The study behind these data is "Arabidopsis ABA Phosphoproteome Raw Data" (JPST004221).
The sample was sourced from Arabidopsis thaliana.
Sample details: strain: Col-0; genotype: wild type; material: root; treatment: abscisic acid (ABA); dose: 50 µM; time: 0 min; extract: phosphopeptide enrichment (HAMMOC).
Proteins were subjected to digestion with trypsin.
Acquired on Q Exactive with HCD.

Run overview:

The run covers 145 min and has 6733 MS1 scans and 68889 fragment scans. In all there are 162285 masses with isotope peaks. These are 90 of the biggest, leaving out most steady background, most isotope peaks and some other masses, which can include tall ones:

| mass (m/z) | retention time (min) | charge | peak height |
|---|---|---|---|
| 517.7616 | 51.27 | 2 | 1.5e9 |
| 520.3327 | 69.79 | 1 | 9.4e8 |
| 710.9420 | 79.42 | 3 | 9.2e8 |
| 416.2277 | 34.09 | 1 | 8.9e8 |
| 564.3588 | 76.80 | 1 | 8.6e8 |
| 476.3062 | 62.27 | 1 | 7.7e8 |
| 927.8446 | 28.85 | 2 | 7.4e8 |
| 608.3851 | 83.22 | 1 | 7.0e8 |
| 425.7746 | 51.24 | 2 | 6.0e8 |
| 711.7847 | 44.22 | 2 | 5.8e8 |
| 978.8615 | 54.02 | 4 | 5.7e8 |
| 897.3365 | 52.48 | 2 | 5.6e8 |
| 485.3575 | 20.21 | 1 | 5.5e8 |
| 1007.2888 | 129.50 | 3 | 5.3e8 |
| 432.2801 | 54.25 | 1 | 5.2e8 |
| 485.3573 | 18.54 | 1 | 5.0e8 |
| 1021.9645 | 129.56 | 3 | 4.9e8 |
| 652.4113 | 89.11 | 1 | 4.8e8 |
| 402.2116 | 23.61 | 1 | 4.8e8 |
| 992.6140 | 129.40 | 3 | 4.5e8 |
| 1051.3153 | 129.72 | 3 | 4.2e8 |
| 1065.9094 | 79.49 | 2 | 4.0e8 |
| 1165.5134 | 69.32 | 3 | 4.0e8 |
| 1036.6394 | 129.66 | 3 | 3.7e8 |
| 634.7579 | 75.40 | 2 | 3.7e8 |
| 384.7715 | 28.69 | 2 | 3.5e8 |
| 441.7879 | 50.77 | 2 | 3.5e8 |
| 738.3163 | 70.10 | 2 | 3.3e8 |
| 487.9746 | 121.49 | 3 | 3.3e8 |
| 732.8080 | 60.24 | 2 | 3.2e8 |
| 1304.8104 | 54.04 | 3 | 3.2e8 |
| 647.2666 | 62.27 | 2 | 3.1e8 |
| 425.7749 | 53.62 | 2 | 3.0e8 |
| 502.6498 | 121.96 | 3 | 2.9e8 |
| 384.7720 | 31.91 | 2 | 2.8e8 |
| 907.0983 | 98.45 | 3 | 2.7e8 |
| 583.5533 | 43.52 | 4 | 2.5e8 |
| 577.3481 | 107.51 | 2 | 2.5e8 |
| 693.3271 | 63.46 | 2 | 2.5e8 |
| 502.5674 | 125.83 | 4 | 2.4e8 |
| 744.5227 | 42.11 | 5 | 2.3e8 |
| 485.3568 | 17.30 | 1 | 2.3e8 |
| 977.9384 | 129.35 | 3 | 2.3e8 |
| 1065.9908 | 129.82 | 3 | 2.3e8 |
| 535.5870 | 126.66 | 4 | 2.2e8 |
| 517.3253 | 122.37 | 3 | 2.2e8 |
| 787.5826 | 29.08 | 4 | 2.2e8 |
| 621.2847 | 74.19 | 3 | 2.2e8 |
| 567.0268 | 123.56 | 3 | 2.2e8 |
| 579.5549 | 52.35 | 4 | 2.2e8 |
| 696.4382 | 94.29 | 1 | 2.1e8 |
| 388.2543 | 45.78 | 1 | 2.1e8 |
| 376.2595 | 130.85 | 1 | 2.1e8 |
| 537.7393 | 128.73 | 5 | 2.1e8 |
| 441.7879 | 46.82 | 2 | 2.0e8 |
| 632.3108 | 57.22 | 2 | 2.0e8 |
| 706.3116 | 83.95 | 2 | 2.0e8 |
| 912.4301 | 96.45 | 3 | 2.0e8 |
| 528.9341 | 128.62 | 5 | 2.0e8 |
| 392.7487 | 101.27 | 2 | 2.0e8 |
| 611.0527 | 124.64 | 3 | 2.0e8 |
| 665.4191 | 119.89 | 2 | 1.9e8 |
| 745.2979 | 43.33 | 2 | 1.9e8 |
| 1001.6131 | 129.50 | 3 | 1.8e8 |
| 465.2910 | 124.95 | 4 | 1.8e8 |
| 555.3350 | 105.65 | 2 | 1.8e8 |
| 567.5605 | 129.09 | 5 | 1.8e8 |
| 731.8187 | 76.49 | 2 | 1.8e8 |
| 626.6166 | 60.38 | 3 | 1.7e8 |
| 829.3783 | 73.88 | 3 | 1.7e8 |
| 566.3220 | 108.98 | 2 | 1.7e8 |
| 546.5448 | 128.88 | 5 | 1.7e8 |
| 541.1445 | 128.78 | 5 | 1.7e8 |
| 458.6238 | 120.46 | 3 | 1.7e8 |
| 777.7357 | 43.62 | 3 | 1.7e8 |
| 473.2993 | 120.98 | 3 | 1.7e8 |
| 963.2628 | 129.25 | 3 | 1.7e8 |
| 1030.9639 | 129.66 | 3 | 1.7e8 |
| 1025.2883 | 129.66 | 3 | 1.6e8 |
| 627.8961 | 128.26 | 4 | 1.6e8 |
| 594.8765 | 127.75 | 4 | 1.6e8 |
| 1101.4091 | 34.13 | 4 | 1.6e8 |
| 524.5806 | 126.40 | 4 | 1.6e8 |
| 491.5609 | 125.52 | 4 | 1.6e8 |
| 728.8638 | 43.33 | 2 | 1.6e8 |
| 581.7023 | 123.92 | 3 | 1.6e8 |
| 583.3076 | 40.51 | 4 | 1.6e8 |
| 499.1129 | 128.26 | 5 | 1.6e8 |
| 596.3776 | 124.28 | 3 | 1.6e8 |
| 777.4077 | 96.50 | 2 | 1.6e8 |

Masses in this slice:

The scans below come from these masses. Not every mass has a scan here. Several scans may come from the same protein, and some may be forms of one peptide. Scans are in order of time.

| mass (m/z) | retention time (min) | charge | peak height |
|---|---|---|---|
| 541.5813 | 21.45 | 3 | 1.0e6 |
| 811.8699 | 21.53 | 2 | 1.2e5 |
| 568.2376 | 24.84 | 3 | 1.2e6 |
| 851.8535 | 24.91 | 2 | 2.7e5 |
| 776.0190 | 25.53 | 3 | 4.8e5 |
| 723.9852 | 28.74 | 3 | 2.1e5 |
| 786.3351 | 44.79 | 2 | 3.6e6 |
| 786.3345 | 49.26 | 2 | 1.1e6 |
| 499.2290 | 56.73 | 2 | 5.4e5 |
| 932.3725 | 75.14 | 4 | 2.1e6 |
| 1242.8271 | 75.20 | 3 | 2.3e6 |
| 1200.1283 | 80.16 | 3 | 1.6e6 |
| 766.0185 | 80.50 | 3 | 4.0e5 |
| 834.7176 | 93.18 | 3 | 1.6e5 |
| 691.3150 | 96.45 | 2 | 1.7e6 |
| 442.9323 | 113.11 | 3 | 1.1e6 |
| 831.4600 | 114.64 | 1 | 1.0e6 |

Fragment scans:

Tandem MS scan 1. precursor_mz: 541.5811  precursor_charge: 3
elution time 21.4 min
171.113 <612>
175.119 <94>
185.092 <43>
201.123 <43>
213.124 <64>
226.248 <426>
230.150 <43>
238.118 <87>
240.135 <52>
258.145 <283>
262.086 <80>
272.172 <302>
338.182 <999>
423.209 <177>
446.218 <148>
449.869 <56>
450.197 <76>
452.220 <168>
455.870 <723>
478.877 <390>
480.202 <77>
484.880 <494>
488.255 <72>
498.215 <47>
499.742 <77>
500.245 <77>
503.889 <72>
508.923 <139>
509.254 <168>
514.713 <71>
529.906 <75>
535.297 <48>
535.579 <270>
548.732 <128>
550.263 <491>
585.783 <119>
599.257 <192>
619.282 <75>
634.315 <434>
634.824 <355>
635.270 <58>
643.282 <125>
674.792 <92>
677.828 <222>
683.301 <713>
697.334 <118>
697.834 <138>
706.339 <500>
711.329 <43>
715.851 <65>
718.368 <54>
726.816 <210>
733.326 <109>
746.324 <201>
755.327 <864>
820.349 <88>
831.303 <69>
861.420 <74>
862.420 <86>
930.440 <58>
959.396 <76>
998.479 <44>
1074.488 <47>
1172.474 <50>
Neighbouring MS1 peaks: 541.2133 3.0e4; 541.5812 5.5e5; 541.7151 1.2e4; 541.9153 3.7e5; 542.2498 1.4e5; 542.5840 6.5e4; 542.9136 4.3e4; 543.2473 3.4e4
Annotated peaks: y1 +R (175.119); y2 +Y (338.182); y4 +PD (550.263); y6 +NS(ph) (831.303); y7 +K (959.396); y7^2 (480.202); y8^2 +H (548.732); y9^2 +T (599.257); y11^2 +PA (683.301); y11^3 (455.870); y12^2 +S (726.816); y12^3 (484.880); y13^2 +G (755.327); y13^3 (503.889); b2 +LG (171.113); b3 +S (258.145); b12^2 (643.282); y5-98 (619.282); y6-98 (733.326); y7-98 (861.420); y8-98 (998.479); y8-98^2 (499.742); y10-98^2 (585.783); y11-98^2 (634.315); y11-17^2 (674.792); y12-98^2 (677.828); y13-98^2 (706.339); y13-18^2 (746.324); b3-18 (240.135); b10-98^2 (488.255); a3 (230.150); prec-98^3 (508.923); prec-18^3 (535.579); int. SP (185.092); int. PATHK (535.297); y8-98^2 isotope (500.245); prec-98^3 isotope (509.254)
Possible identities:
1) LGSPATHKNS(ph)PDYR [very strong]

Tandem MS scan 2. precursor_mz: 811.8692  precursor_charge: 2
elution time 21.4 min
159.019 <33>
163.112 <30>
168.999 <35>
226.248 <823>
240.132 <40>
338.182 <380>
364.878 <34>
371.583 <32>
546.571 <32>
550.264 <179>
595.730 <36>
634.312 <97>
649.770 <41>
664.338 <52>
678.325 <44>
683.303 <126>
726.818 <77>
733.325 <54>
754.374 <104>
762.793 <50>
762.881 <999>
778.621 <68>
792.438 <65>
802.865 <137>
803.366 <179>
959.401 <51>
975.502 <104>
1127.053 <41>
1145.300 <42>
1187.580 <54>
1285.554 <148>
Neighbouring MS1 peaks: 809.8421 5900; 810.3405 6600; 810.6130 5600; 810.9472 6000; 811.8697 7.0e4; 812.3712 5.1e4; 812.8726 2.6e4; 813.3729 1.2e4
The same neutral mass as scan 1, in a different charge state and at about the same time. The peaks in common include scan 1's y2, y4, y7, y11^2 and y12^2.
Annotated peaks: y2 +YR (338.182); y4 +PD (550.264); y7 +KNS(ph) (959.401); y11^2 (683.303); y12^2 +S (726.818); b7 (664.338); b8 +K (792.438); b12 (1285.554); y6-98 (733.325); y11-98^2 (634.312); b3-18 (240.132); b10-98 (975.502); b12-98 (1187.580); prec-98^2 (762.881); prec-18^2 (802.865); prec-17^2 (803.366)
Possible identities:
1) LGSPATHKNS(ph)PDYR [strong]

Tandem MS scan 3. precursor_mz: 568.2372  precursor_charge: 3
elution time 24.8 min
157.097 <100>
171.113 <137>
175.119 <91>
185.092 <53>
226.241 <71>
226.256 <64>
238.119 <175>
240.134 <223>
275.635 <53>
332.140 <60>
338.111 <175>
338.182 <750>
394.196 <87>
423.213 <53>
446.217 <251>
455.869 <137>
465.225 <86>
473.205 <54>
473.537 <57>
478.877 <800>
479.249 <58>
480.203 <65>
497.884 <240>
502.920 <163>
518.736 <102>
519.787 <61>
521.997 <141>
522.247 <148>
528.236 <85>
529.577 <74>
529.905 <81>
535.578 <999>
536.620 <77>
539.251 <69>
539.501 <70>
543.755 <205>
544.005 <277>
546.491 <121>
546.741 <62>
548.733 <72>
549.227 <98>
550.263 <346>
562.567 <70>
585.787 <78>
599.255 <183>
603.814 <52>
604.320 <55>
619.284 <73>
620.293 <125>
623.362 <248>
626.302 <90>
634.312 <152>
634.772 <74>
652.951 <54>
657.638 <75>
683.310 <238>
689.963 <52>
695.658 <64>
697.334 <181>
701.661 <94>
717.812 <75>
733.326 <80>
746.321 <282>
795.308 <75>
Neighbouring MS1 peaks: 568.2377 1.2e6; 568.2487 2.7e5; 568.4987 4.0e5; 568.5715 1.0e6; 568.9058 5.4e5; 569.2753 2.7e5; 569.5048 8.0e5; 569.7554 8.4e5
Against scan 1, this peptide measures about 79.97 Da heavier. Shared peaks include scan 1's b2, y1, y2, y4, y7^2, y8^2, y9^2 and y11^3. Shifted by that mass, divided by the ion's charge: scan 1's b3 to 338.111, y13^2 to 795.308.
Annotated peaks: y1 +R (175.119); y2 +Y (338.182); y4 +PD (550.263); y4^2 (275.635); y7^2 +KNS(ph) (480.203); y8^2 +H (548.733); y9^2 +T (599.255); y10^2 +A (634.772); y11^3 +P (455.869); y13^2 +GS(ph) (795.308); b2 +LG (171.113); b3 +S(ph) (338.111); y5-98 (619.284); y6-98 (733.326); y10-98^2 (585.787); y11-98^2 (634.312); y12-98^2 (717.812); y13-98^2 (746.321); b3-98 (240.134); b10-98^2 (528.236); prec-98^3 (535.578); prec-17^3 (562.567)
Possible identities:
1) LGS(ph)PATHKNS(ph)PDYR [very strong]

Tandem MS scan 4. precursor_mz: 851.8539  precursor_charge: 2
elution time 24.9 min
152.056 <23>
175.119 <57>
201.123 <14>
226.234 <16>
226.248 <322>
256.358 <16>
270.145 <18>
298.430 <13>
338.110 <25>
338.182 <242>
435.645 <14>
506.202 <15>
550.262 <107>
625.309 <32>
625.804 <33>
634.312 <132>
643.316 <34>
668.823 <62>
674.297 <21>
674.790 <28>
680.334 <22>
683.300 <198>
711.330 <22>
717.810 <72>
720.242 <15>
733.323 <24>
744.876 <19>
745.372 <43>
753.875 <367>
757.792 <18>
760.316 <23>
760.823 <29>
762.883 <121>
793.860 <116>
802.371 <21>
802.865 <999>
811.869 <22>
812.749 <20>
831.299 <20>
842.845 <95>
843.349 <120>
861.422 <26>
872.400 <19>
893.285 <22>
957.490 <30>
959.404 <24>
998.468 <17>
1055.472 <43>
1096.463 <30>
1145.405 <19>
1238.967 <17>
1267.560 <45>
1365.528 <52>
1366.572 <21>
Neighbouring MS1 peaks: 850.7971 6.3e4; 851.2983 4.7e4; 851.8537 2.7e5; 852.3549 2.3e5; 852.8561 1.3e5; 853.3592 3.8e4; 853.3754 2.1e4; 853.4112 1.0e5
Same neutral mass as scan 3, in a different charge state and at about the same time. Recurring here: that scan's b3, y1, y2 and y4.
Annotated peaks: y1 +R (175.119); y2 +Y (338.182); y4 +PD (550.262); y6 +NS(ph) (831.299); y7 +K (959.404); y8 +H (1096.463); y11^2 +PAT (683.300); b3 +LGS(ph) (338.110); b5 +PA (506.202); b8 +THK (872.400); b12 (1365.528); y6-98 (733.323); y7-98 (861.422); y8-98 (998.468); y11-98^2 (634.312); y11-18^2 (674.297); y11-17^2 (674.790); y12-98^2 (717.810); y12-18^2 (757.792); b10-98 (1055.472); b12-98 (1267.560); prec-98^2 (802.865); prec-18^2 (842.845); prec-17^2 (843.349); int. PAT (270.145)
Possible identities:
1) LGS(ph)PATHKNS(ph)PDYR [very strong]

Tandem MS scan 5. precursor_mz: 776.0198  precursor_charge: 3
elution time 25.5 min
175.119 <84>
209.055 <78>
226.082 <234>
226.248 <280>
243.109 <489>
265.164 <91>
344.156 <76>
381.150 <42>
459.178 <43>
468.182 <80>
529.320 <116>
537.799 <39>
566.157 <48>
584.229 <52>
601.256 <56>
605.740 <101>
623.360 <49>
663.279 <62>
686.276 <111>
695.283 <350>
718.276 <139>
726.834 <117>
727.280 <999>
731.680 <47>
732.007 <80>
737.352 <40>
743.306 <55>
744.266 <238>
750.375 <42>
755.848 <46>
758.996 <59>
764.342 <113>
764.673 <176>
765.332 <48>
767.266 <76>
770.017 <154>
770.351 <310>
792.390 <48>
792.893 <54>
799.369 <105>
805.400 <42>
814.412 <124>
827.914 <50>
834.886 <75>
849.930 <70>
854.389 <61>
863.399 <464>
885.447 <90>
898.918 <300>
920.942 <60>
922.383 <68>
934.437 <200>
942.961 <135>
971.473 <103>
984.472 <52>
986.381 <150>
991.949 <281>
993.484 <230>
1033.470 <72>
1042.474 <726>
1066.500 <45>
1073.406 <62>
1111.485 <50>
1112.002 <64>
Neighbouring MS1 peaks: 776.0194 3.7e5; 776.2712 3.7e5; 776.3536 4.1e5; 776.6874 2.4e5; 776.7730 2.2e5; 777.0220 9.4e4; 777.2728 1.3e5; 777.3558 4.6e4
Annotated peaks: y1 +R (175.119); y4 +PTR (529.320); y4^2 (265.164); y9 (1066.500); y14^2 (755.848); y15^2 +S (799.369); y16^2 +A (834.886); y17^2 +G (863.399); y18^2 +A (898.918); y19^2 +A (934.437); y20^2 +D (991.949); y21^2 +T (1042.474); b2 +NQ (243.109); b3 +T (344.156); b4 +D (459.178); b6 +AA (601.256); y15-98^2 (750.375); y17-98^2 (814.412); y17-18^2 (854.389); y18-98^2 (849.930); y19-98^2 (885.447); y20-98^2 (942.961); y21-98^2 (993.484); y21-18^2 (1033.470); b2-17 (226.082); b6-17 (584.229); prec-18^3 (770.017); prec-18^3 isotope (770.351)
Possible identities:
1) NQTDAAGASSSQAAGPTTT(ph)PTRR [weak]
2) NQTDAAGASSSQAAGPTT(ph)TPTRR [very weak]
3) NQTDAAGASSSQAAGPT(ph)TTPTRR [very weak]
4) NQTDAAGASS(ph)SQAAGPTTTPTRR [very weak]

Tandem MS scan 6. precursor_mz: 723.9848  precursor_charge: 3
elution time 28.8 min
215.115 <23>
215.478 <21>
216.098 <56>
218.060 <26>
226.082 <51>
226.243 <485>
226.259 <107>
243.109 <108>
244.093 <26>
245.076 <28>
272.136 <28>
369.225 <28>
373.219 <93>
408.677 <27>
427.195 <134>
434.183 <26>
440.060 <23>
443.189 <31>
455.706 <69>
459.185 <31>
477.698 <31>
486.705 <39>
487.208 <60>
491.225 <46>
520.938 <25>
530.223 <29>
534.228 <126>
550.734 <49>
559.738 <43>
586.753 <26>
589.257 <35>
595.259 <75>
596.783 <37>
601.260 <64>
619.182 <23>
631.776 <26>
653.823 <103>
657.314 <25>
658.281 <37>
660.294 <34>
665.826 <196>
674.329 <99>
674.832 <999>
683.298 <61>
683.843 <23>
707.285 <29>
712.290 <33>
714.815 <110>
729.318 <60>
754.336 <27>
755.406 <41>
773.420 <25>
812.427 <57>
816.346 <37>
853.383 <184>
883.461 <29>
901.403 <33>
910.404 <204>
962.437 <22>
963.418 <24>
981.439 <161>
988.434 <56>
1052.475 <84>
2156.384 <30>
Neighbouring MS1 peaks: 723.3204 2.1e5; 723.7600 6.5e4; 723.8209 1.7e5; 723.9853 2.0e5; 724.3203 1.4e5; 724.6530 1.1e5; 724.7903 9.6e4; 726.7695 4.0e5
Annotated peaks: y3 +PTR (373.219); y7 (853.383); y7^2 (427.195); y8 +G (910.404); y8^2 (455.706); y9 +A (981.439); y9^2 (491.225); y10 +A (1052.475); b2 +NQ (243.109); b4 +TD (459.185); b5 +A (530.223); b6 +A (601.260); b7 +G (658.281); b8 +A (729.318); b9 +S (816.346); y7-98 (755.406); y8-98 (812.427); y9-98 (883.461); b2-17 (226.082); b8-17 (712.290); a2 (215.115); int. GAS (216.098)
Possible identities:
1) NQTDAAGASSSQAAGPTTT(ph)PTR [moderate]
2) NQTDAAGASSSQAAGPTT(ph)TPTR [very weak]
3) NQTDAAGASSSQAAGPT(ph)TTPTR [very weak]

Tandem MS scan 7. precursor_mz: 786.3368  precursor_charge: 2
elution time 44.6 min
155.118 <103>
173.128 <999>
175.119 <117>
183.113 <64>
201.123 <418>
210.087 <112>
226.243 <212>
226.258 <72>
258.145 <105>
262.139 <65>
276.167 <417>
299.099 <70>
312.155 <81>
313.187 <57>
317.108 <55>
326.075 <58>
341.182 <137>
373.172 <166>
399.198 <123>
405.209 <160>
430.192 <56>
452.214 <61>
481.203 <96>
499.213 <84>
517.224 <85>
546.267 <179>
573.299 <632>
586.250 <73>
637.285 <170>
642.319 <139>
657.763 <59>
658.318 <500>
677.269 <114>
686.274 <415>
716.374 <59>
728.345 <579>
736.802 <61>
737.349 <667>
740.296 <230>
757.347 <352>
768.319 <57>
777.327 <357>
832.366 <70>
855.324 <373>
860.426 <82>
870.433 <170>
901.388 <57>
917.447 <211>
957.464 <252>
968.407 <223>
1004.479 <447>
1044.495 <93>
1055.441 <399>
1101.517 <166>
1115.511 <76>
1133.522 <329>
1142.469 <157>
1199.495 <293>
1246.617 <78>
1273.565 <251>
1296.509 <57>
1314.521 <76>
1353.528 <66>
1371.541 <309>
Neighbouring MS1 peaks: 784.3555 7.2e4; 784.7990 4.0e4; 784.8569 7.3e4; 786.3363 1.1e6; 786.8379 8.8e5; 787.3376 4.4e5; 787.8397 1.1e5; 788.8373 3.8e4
Annotated peaks: y1 +R (175.119); y2 +T (276.167); y3 +E (405.209); y5 +PA (573.299); y6 +S(ph) (740.296); y7 +D (855.324); y8 +L (968.407); y9 +S (1055.441); y10 +S (1142.469); y11 +G (1199.495); y12 +D (1314.521); y12^2 (657.763); y13 +G (1371.541); y13^2 (686.274); b2 +SL (201.123); b3 +G (258.145); b4 +D (373.172); b5 +G (430.192); b6 +S (517.224); b9 +SLD (832.366); b13 (1296.509); y6-98 (642.319); y7-98 (757.347); y8-98 (870.433); y9-98 (957.464); y10-98 (1044.495); y11-98 (1101.517); y13-98 (1273.565); y13-18 (1353.528); y13-98^2 (637.285); y13-18^2 (677.269); b2-18 (183.113); b6-18 (499.213); b7-18 (586.250); b10-98 (901.388); a2 (173.128); prec-98^2 (737.349); prec-18^2 (777.327); int. GDGS (317.108)
Possible identities:
1) SLGDGSSLDS(ph)PAETR [very strong]

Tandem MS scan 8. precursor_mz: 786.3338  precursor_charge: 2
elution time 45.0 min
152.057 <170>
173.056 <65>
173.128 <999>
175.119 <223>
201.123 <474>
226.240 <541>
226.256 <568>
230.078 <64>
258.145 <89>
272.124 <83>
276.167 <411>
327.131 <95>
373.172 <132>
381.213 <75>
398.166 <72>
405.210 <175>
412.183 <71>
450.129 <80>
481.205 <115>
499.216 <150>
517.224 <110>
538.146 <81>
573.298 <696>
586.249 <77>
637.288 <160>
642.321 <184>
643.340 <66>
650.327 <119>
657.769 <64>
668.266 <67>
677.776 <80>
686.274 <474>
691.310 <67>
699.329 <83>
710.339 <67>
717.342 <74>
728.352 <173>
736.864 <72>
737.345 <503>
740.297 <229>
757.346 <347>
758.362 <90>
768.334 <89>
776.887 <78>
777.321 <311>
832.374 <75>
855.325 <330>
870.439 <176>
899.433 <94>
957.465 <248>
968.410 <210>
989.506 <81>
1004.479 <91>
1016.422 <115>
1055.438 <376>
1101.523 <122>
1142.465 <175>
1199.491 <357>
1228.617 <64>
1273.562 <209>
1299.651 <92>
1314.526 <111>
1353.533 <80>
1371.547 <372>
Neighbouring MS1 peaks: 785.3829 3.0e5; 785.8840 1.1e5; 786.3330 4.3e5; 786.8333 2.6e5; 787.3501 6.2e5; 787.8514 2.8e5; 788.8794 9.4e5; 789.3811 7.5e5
The same precursor as scan 7 and at about the same time. The peaks in common include scan 7's y8, y9, y10, y11, y12, y12^2, y13 and y13^2.
Annotated peaks: y1 +R (175.119); y2 +T (276.167); y3 +E (405.210); y5 +PA (573.298); y6 +S(ph) (740.297); y7 +D (855.325); y8 +L (968.410); y9 +S (1055.438); y10 +S (1142.465); y11 +G (1199.491); y12 +D (1314.526); y12^2 (657.769); y13 +G (1371.547); y13^2 (686.274); b2 +SL (201.123); b3 +G (258.145); b4 +D (373.172); b6 +GS (517.224); b8 +SL (717.342); b9 +D (832.374); y6-98 (642.321); y7-98 (757.346); y8-98 (870.439); y9-98 (957.465); y11-98 (1101.523); y13-98 (1273.562); y13-18 (1353.533); y13-98^2 (637.288); b5-18 (412.183); b6-18 (499.216); b7-18 (586.249); b8-18 (699.329); a2 (173.128); prec-98^2 (737.345); prec-18^2 (777.321); int. GD (173.056); int. GDG (230.078)
Possible identities:
1) SLGDGSSLDS(ph)PAETR [very strong]

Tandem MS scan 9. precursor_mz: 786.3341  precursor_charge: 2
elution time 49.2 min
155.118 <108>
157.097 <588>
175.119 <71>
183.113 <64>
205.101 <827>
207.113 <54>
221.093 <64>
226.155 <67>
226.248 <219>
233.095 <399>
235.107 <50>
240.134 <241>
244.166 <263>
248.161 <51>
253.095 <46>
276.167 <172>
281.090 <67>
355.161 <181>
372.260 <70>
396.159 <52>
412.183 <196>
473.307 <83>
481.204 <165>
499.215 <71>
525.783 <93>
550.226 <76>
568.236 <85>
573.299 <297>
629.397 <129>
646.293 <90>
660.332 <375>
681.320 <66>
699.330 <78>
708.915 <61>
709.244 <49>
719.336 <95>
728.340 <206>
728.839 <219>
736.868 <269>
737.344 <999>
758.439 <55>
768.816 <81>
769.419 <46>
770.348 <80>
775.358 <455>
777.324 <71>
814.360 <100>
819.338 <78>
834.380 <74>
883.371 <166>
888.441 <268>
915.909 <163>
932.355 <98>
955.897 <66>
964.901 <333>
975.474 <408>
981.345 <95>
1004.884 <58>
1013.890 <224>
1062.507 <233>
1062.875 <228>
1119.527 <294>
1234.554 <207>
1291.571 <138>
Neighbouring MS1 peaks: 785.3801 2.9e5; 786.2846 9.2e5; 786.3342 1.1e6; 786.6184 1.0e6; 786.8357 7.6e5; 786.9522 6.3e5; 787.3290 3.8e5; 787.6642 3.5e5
Same precursor as scan 8, but 4 min later. A modification may sit on another residue here, which would move the fragments between the two sites. Shared peaks include that scan's y1, y2 and y5.
Annotated peaks: y1 +R (175.119); y2 +T (276.167); y5 +PAE (573.299); y6 +S (660.332); y7 +D (775.358); y8 +L (888.441); y9 +S (975.474); y10 +S (1062.507); y11 +G (1119.527); y12 +D (1234.554); y13 +G (1291.571); y13^2 (646.293); b2 +S(ph)L (281.090); b2-98 (183.113); b3-98 (240.134); b4-98 (355.161); b5-98 (412.183); b6-98 (499.215); b8-98 (699.330); b9-98 (814.360); a2 (253.095); prec-98^2 (737.344); prec-18^2 (777.324)
Possible identities:
1) S(ph)LGDGSSLDSPAETR [very strong]

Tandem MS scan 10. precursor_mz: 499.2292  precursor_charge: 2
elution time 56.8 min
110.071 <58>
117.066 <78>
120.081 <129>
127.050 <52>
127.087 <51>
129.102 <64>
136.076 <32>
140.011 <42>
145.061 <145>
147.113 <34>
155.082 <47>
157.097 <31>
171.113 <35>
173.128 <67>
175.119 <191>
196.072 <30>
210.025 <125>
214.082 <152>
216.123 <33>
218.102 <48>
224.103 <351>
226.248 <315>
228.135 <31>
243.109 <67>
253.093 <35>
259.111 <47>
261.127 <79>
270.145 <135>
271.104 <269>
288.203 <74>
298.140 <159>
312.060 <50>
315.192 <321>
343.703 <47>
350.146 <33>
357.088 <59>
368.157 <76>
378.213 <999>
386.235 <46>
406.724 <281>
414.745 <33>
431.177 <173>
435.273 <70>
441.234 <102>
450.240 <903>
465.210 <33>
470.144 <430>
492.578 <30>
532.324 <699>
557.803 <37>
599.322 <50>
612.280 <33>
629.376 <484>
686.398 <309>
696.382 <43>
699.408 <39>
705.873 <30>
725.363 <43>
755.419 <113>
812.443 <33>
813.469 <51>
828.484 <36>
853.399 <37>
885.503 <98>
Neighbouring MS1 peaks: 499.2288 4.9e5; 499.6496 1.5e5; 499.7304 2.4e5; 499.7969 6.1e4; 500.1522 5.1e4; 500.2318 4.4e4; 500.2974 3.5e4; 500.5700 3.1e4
Annotated peaks: y1 +R (175.119); y2 +I (288.203); y3 +F (435.273); y4 +P (532.324); y5 +P (629.376); y5^2 (315.192); y6 +G (686.398); y6^2 (343.703); y7 +S(ph) (853.399); b2 +SG (145.061); b3 +S(ph) (312.060); y7-98 (755.419); y7-98^2 (378.213); y8-98 (812.443); y8-98^2 (406.724); b2-18 (127.050); b3-98 (214.082); b4-98 (271.104); b5-98 (368.157); b6-98 (465.210); b7-98 (612.280); b8-98 (725.363); a2 (117.066); prec-98^2 (450.240); int. GP-28 (127.087); int. GP (155.082); F immonium (120.081)
Possible identities:
1) SGS(ph)GPPFIR [very strong]

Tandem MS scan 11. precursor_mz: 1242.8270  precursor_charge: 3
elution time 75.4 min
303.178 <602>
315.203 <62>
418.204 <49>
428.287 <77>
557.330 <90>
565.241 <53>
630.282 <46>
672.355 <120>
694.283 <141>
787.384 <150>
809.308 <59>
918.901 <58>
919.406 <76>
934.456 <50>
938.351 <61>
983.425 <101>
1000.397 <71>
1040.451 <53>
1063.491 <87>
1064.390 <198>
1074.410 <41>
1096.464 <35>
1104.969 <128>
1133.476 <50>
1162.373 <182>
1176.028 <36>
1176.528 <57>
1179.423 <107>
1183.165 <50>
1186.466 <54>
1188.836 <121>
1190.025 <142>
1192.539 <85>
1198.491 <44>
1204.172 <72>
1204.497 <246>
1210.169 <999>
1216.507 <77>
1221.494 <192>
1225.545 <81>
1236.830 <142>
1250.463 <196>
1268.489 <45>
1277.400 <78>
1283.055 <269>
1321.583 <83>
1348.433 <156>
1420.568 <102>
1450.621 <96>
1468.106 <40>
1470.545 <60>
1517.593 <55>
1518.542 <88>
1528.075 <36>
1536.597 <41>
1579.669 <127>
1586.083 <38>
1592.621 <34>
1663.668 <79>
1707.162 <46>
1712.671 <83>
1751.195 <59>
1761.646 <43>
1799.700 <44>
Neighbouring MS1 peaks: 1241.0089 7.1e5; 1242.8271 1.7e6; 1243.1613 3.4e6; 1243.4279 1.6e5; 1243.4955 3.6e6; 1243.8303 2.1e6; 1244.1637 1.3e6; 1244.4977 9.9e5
Annotated peaks: y2 +QR (303.178); y3 +D (418.204); y4 +M(ox) (565.241); y5 +E (694.283); y6 +D (809.308); y7 +E (938.351); y9 +GS(ph) (1162.373); y10 +D (1277.400); y11 +A (1348.433); y13 +GI (1518.542); y15 +NE (1761.646); y18^2 +KEE (1074.410); y24^2 (1470.545); y25^2 +D (1528.075); y30^2 (1799.700); b3 +KSV (315.203); b4 +L (428.287); b5 +E (557.330); b6 +D (672.355); b7 +D (787.384); b8 +F (934.456); b9 +E (1063.491); b10 +E (1192.539); b11 +E (1321.583); b12 +E (1450.621); b13 +E (1579.669); b15^2 +KE (918.901); b16^2 +E (983.425); b17^2 +N (1040.451); b18^2 +E (1104.969); b19^2 +G (1133.476); b20^2 +I (1190.025); b21^2 +A (1225.545); b22^2 +D (1283.055); b29^2 (1712.671); y5-64 (630.282); y9-98 (1064.390); y10-98 (1179.423); y11-98 (1250.463); y13-98 (1420.568); y15-98 (1663.668); y26-98^2 (1536.597); b18-17^2 (1096.464); b26-98^2 (1468.106); prec-98^3 (1210.169); prec-64^3 (1221.494); prec-18^3 (1236.830); b15^2 isotope (919.406)
Possible identities:
1) KSVLEDDFEEEEEKEENEGIADGS(ph)EDEM(ox)DQR [very strong]

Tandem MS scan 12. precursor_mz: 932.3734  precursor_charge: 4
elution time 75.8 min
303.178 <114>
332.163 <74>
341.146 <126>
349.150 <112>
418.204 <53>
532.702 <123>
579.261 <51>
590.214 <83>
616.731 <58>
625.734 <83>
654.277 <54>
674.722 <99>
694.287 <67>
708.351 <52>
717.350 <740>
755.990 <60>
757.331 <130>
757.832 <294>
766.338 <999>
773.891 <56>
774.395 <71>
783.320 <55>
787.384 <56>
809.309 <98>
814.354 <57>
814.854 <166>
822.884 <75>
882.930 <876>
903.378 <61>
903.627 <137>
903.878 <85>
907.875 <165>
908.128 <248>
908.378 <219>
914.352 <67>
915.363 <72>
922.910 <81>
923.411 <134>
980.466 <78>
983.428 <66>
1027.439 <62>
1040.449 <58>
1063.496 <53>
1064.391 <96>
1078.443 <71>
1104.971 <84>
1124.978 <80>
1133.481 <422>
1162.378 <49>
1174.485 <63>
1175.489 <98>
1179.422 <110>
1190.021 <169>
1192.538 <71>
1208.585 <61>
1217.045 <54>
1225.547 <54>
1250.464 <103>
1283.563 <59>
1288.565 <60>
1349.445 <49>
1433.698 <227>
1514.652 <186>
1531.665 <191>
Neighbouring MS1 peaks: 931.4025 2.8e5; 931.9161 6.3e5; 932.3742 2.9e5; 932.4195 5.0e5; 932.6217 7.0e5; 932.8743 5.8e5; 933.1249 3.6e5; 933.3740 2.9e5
Same neutral mass as scan 11, at another charge and at about the same time. The peaks in common include scan 11's b19^2, b20^2, b21^2, y2, y3, y5, y6 and y9.
Annotated peaks: y2 +QR (303.178); y3 +D (418.204); y5 +EM(ox) (694.287); y6 +D (809.309); y9 +GS(ph)E (1162.378); y11^2 +AD (674.722); b7 (787.384); b9 +FE (1063.496); b10 +E (1192.538); b16^2 (983.428); b17^2 +N (1040.449); b18^2 +E (1104.971); b19^2 +G (1133.481); b19^3 (755.990); b20^2 +I (1190.021); b21^2 +A (1225.547); y9-98 (1064.391); y9-98^2 (532.702); y10-98 (1179.422); y10-98^2 (590.214); y11-98 (1250.464); y11-98^2 (625.734); b19-17^2 (1124.978); prec-98^4 (907.875); prec-98^4 isotope (908.128); prec-98^4 2nd isotope (908.378)
Possible identities:
1) KSVLEDDFEEEEEKEENEGIADGS(ph)EDEM(ox)DQR [strong]

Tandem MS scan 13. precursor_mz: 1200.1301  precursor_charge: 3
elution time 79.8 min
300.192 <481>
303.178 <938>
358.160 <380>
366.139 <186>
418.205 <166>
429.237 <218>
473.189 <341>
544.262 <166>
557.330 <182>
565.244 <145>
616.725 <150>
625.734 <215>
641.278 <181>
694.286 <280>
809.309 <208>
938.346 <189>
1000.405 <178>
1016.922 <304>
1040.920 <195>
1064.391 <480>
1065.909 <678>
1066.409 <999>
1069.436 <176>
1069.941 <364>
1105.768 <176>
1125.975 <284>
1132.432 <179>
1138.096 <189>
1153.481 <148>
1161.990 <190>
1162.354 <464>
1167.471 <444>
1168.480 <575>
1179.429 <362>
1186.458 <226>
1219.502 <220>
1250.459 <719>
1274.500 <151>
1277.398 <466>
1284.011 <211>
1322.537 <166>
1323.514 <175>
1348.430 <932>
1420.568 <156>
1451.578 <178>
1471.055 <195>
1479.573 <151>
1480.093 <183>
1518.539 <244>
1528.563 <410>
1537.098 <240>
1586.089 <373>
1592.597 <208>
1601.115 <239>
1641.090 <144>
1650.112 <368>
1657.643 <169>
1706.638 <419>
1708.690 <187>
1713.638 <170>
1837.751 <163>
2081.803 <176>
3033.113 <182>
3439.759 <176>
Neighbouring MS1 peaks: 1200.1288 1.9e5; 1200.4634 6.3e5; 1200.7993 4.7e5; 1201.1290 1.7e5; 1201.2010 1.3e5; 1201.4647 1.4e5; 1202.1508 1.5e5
Relative to scan 11, the neutral mass is about 128.09 Da lighter. Recurring here: that scan's y4, y5, y6, y7, y9, y10, y11 and y13. Moved by the same mass: scan 11's b4 to 300.192 (b3 here), b5 to 429.237 (b4 here), b6 to 544.262 (b5 here), b12 to 1322.537 (b11 here), b13 to 1451.578 (b12 here).
Annotated peaks: y2 +QR (303.178); y3 +D (418.205); y4 +M(ox) (565.244); y5 +E (694.286); y6 +D (809.309); y7 +E (938.346); y9 +GS(ph) (1162.354); y10 +D (1277.398); y11 +A (1348.430); y13 +GI (1518.539); y27^2 (1650.112); y28^2 +L (1706.638); y28^3 (1138.096); b3 +SVL (300.192); b4 +E (429.237); b5 +D (544.262); b11 (1322.537); b12 +E (1451.578); b14 +KE (1708.690); b15 +E (1837.751); b17^2 +NE (1040.920); b18^2 +G (1069.436); b19^2 +I (1125.975); y9-98 (1064.391); y10-98 (1179.429); y11-98 (1250.459); y11-98^2 (625.734); y13-98 (1420.568); y18-17^2 (1065.909); y27-98^2 (1601.115); y27-18^2 (1641.090); y28-98^2 (1657.643); b6-18 (641.278); prec-98^3 (1167.471); int. LED (358.160); int. LEDD (473.189); y18-17^2 isotope (1066.409); b18^2 isotope (1069.941)
Possible identities:
1) SVLEDDFEEEEEKEENEGIADGS(ph)EDEM(ox)DQR [very strong]

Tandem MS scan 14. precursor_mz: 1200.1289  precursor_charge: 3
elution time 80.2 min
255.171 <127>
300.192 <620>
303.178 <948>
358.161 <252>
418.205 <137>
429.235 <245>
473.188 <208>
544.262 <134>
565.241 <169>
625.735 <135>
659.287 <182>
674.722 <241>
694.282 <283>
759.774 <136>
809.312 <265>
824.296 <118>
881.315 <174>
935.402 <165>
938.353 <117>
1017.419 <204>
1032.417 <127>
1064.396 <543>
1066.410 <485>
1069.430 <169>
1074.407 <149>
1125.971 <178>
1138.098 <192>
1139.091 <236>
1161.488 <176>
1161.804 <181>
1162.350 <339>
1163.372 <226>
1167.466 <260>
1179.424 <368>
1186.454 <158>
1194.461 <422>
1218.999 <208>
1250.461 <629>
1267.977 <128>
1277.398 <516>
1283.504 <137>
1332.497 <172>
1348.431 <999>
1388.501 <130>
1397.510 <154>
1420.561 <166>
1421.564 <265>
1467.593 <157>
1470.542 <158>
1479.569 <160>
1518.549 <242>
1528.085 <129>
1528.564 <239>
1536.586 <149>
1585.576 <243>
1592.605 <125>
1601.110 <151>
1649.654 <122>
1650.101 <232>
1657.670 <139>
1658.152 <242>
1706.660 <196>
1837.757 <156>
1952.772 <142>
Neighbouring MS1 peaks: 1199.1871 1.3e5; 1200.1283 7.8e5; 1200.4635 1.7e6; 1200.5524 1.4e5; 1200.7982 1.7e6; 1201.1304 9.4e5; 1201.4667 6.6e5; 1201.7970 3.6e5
The same precursor as scan 13 and at about the same time. Recurring here: that scan's y6, y7, y10, y11, y13, y27^2, y28^2 and y28^3.
Annotated peaks: y2 +QR (303.178); y3 +D (418.205); y4 +M(ox) (565.241); y5 +E (694.282); y6 +D (809.312); y7 +E (938.353); y10 +DGS(ph) (1277.398); y11 +A (1348.431); y11^2 (674.722); y13 +GI (1518.549); y13^2 (759.774); y14^2 +E (824.296); y15^2 +N (881.315); y18^2 +KEE (1074.407); y21^2 +EEE (1267.977); y22^2 +E (1332.497); y24^2 +FE (1470.542); y26^2 +DD (1585.576); y27^2 +E (1650.101); y28^2 +L (1706.660); y28^3 (1138.098); b3 +SVL (300.192); b4 +E (429.235); b5 +D (544.262); b6 +D (659.287); b8 +FE (935.402); b15 (1837.757); b18^2 +NEG (1069.430); b19^2 +I (1125.971); b20^2 +A (1161.488); b21^2 +D (1218.999); y9-98 (1064.396); y10-98 (1179.424); y11-98 (1250.461); y11-98^2 (625.735); y13-98 (1420.561); y22-98^2 (1283.504); y23-17^2 (1388.501); y24-98^2 (1421.564); y26-98^2 (1536.586); y27-98^2 (1601.110); y28-98^2 (1657.670); b17-17^2 (1032.417); prec-98^3 (1167.466); prec-17^3 (1194.461); int. LED (358.161); int. LEDD (473.188)
Possible identities:
1) SVLEDDFEEEEEKEENEGIADGS(ph)EDEM(ox)DQR [very strong]

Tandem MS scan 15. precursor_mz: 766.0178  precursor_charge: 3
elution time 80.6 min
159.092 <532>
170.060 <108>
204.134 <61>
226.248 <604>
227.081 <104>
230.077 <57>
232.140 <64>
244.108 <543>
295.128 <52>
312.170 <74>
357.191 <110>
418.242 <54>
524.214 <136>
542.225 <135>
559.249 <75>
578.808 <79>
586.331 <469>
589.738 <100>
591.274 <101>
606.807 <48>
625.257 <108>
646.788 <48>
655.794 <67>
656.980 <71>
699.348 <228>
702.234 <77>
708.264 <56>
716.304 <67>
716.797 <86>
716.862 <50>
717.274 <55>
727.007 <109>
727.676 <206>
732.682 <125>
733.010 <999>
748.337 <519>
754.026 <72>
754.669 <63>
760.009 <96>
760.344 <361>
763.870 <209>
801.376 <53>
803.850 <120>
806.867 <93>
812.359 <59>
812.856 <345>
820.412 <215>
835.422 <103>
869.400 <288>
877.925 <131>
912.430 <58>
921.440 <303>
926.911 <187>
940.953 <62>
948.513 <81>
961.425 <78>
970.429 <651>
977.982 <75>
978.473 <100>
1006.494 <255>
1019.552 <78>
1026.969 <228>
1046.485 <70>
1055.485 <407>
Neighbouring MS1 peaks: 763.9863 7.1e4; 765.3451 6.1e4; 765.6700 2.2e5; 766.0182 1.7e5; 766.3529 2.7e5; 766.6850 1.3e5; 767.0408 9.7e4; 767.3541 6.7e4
Annotated peaks: y2 +GR (232.140); y4 +SV (418.242); y6 +PA (586.331); y11^2 (591.274); y12^2 +E (655.794); y14^2 +GQ (748.337); y15^2 +E (812.856); y16^2 +L (869.400); y17^2 +D (926.911); y18^2 +S (970.429); y19^2 +L (1026.969); y20^2 +G (1055.485); b2 +WG (244.108); b3 +L (357.191); b5 +SD (559.249); b7 +LE (801.376); y12-98^2 (606.807); y12-18^2 (646.788); y14-98^2 (699.348); y15-98^2 (763.870); y15-18^2 (803.850); y16-98^2 (820.412); y17-98^2 (877.925); y18-98^2 (921.440); y18-18^2 (961.425); y19-98^2 (977.982); y20-98^2 (1006.494); y20-18^2 (1046.485); b15-98^2 (806.867); prec-18^3 (760.009); prec-17^3 (760.344); W immonium (159.092)
Possible identities:
1) WGLSDLEGQESQRGS(ph)PASVGR [moderate]
2) WGLSDLEGQES(ph)QRGSPASVGR [very weak]

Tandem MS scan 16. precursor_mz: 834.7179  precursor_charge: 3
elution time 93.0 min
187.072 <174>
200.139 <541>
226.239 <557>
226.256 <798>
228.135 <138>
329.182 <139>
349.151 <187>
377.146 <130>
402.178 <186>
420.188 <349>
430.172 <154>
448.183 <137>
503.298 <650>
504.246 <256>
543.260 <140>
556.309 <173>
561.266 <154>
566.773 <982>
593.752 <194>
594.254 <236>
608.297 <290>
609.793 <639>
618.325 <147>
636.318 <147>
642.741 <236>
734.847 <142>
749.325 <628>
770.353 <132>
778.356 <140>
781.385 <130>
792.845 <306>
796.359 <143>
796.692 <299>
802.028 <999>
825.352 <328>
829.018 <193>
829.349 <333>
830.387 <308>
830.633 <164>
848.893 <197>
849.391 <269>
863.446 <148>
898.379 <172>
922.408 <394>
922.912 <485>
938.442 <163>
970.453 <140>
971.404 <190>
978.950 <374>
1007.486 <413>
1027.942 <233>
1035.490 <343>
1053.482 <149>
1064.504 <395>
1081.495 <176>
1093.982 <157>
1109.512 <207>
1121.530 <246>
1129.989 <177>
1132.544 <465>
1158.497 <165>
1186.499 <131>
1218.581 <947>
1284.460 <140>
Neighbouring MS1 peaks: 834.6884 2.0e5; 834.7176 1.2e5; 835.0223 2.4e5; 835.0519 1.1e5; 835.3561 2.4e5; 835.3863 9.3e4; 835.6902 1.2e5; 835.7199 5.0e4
Annotated peaks: y7 (825.352); y8 +L (938.442); y9 +P (1035.490); y10 +P (1132.544); y10^2 (566.773); y13^2 +PST(ph) (749.325); y14^2 +S (792.845); b2 +NI (228.135); b3 +T (329.182); b5 +NL (556.309); y11-98^2 (608.297); a2 (200.139)
Possible identities:
1) NITNLQSFSPST(ph)PPLTTSSNC(cam)R [moderate]
2) NITNLQSFSPS(ph)TPPLTTSSNC(cam)R [very weak]

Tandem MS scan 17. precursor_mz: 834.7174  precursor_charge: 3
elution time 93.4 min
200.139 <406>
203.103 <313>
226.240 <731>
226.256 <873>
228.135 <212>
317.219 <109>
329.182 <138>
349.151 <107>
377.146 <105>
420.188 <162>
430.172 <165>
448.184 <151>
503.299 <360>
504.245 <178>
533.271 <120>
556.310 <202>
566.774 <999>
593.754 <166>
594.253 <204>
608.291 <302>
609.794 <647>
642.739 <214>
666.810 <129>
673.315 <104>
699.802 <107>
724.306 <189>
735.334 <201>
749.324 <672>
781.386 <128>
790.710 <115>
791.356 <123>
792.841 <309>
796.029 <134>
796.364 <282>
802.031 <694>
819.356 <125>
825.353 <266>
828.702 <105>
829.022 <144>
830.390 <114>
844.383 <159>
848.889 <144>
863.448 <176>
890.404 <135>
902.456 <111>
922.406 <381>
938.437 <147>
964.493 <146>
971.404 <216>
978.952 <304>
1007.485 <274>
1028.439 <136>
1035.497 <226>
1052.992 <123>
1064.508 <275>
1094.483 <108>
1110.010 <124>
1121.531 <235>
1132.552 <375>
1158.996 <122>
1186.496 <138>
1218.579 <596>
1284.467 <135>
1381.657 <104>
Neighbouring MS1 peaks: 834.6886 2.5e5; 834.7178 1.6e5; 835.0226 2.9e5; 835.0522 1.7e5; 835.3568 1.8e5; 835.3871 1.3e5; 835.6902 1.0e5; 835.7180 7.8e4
Annotated peaks: y6 (724.306); y7 +T (825.353); y8 +L (938.437); y9 +P (1035.497); y10 +P (1132.552); y10^2 (566.774); y13^2 +PST(ph) (749.324); y14^2 +S (792.841); b2 +NI (228.135); b3 +T (329.182); b5 +NL (556.310); y11-98^2 (608.291); a2 (200.139)
Possible identities:
1) NITNLQSFSPST(ph)PPLTTSSNC(cam)R [moderate]
2) NITNLQSFSPS(ph)TPPLTTSSNC(cam)R [very weak]

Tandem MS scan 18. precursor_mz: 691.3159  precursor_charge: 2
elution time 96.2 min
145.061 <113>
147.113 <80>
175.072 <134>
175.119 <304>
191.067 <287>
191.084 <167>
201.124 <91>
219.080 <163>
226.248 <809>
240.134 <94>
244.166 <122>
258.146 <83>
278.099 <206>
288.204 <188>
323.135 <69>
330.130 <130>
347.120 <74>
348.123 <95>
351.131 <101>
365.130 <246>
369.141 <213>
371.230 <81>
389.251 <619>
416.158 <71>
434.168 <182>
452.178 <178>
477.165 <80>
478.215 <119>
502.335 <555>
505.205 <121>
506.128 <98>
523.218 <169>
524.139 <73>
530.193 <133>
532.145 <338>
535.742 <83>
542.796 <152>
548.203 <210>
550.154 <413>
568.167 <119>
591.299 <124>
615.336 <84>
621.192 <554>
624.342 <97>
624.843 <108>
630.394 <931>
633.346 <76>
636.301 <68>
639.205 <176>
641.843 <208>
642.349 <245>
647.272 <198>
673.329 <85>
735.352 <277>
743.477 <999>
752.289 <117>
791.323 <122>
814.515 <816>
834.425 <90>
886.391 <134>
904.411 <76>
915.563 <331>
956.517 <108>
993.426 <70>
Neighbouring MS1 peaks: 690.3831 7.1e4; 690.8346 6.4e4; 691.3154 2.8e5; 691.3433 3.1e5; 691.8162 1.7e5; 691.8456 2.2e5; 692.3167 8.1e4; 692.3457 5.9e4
Annotated peaks: y2 +GD (191.067); y3 +S (278.099); y4 +S (365.130); y5 +L (478.215); y6 +L (591.299); y8 +GS (735.352); y9 +V (834.425); b2 +SM (219.080); b3 +E (348.123); b4 +E (477.165); b5 +A (548.203); b6 +V (647.272); b8 +GS (791.323); b9 +L (904.411); y4-18 (347.120); b5-18 (530.193); b9-18 (886.391); a2 (191.084); int. GSL-18 (240.134); int. GSL (258.146); int. EEA (330.130); int. GSLL (371.230)
Possible identities:
1) SMEEAVGSLLSSGD [strong]

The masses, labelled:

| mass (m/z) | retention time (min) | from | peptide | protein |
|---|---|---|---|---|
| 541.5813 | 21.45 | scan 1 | LGSPATHKNS(ph)PDYR | PBL27 |
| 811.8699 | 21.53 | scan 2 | LGSPATHKNS(ph)PDYR | PBL27 |
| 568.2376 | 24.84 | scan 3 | LGS(ph)PATHKNS(ph)PDYR | PBL27 |
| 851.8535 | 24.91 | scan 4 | LGS(ph)PATHKNS(ph)PDYR | PBL27 |
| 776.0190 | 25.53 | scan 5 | NQTDAAGASSSQAAGPTTT(ph)PTRR (site uncertain) | CENH3 |
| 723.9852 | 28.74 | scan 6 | NQTDAAGASSSQAAGPTTT(ph)PTR (site uncertain) | CENH3 |
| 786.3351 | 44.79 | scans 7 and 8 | SLGDGSSLDS(ph)PAETR | PBL27 |
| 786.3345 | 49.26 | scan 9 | S(ph)LGDGSSLDSPAETR | PBL27 |
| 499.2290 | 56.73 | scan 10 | SGS(ph)GPPFIR | PBL27 |
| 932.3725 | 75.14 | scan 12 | KSVLEDDFEEEEEKEENEGIADGS(ph)EDEM(ox)DQR | PRP38 |
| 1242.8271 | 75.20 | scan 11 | KSVLEDDFEEEEEKEENEGIADGS(ph)EDEM(ox)DQR | PRP38 |
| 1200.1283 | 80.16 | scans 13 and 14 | SVLEDDFEEEEEKEENEGIADGS(ph)EDEM(ox)DQR | PRP38 |
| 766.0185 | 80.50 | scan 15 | WGLSDLEGQESQRGS(ph)PASVGR (site uncertain) | PBL27 |
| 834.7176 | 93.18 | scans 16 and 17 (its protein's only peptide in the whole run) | NITNLQSFSPST(ph)PPLTTSSNC(cam)R (site uncertain) | Uncharacterized protein AT4g17900 (O49689) (rests on one peptide) |
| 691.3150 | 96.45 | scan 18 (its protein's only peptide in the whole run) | SMEEAVGSLLSSGD | AIG2C (rests on one peptide) |
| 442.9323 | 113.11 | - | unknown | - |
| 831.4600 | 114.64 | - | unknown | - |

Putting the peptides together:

- Scans 1, 2, 3, 4, 7, 8, 9, 10 and 15: 4 peptides of Serine/threonine-protein kinase PBL27 (PBL27, Q1PDV6). These scans cover residues 377-385, 392-406, 409-422 and 448-468 of its 513 residues.
- Scans 5 and 6: 2 peptides of Histone H3-like centromeric protein CENH3 (CENH3, Q8RVQ9). These scans cover residues 15-37 of its 178 residues.
- Scans 11, 12, 13 and 14: 2 peptides of Pre-mRNA-splicing factor 38 (PRP38, Q8LB54). These scans cover residues 181-211 of its 355 residues.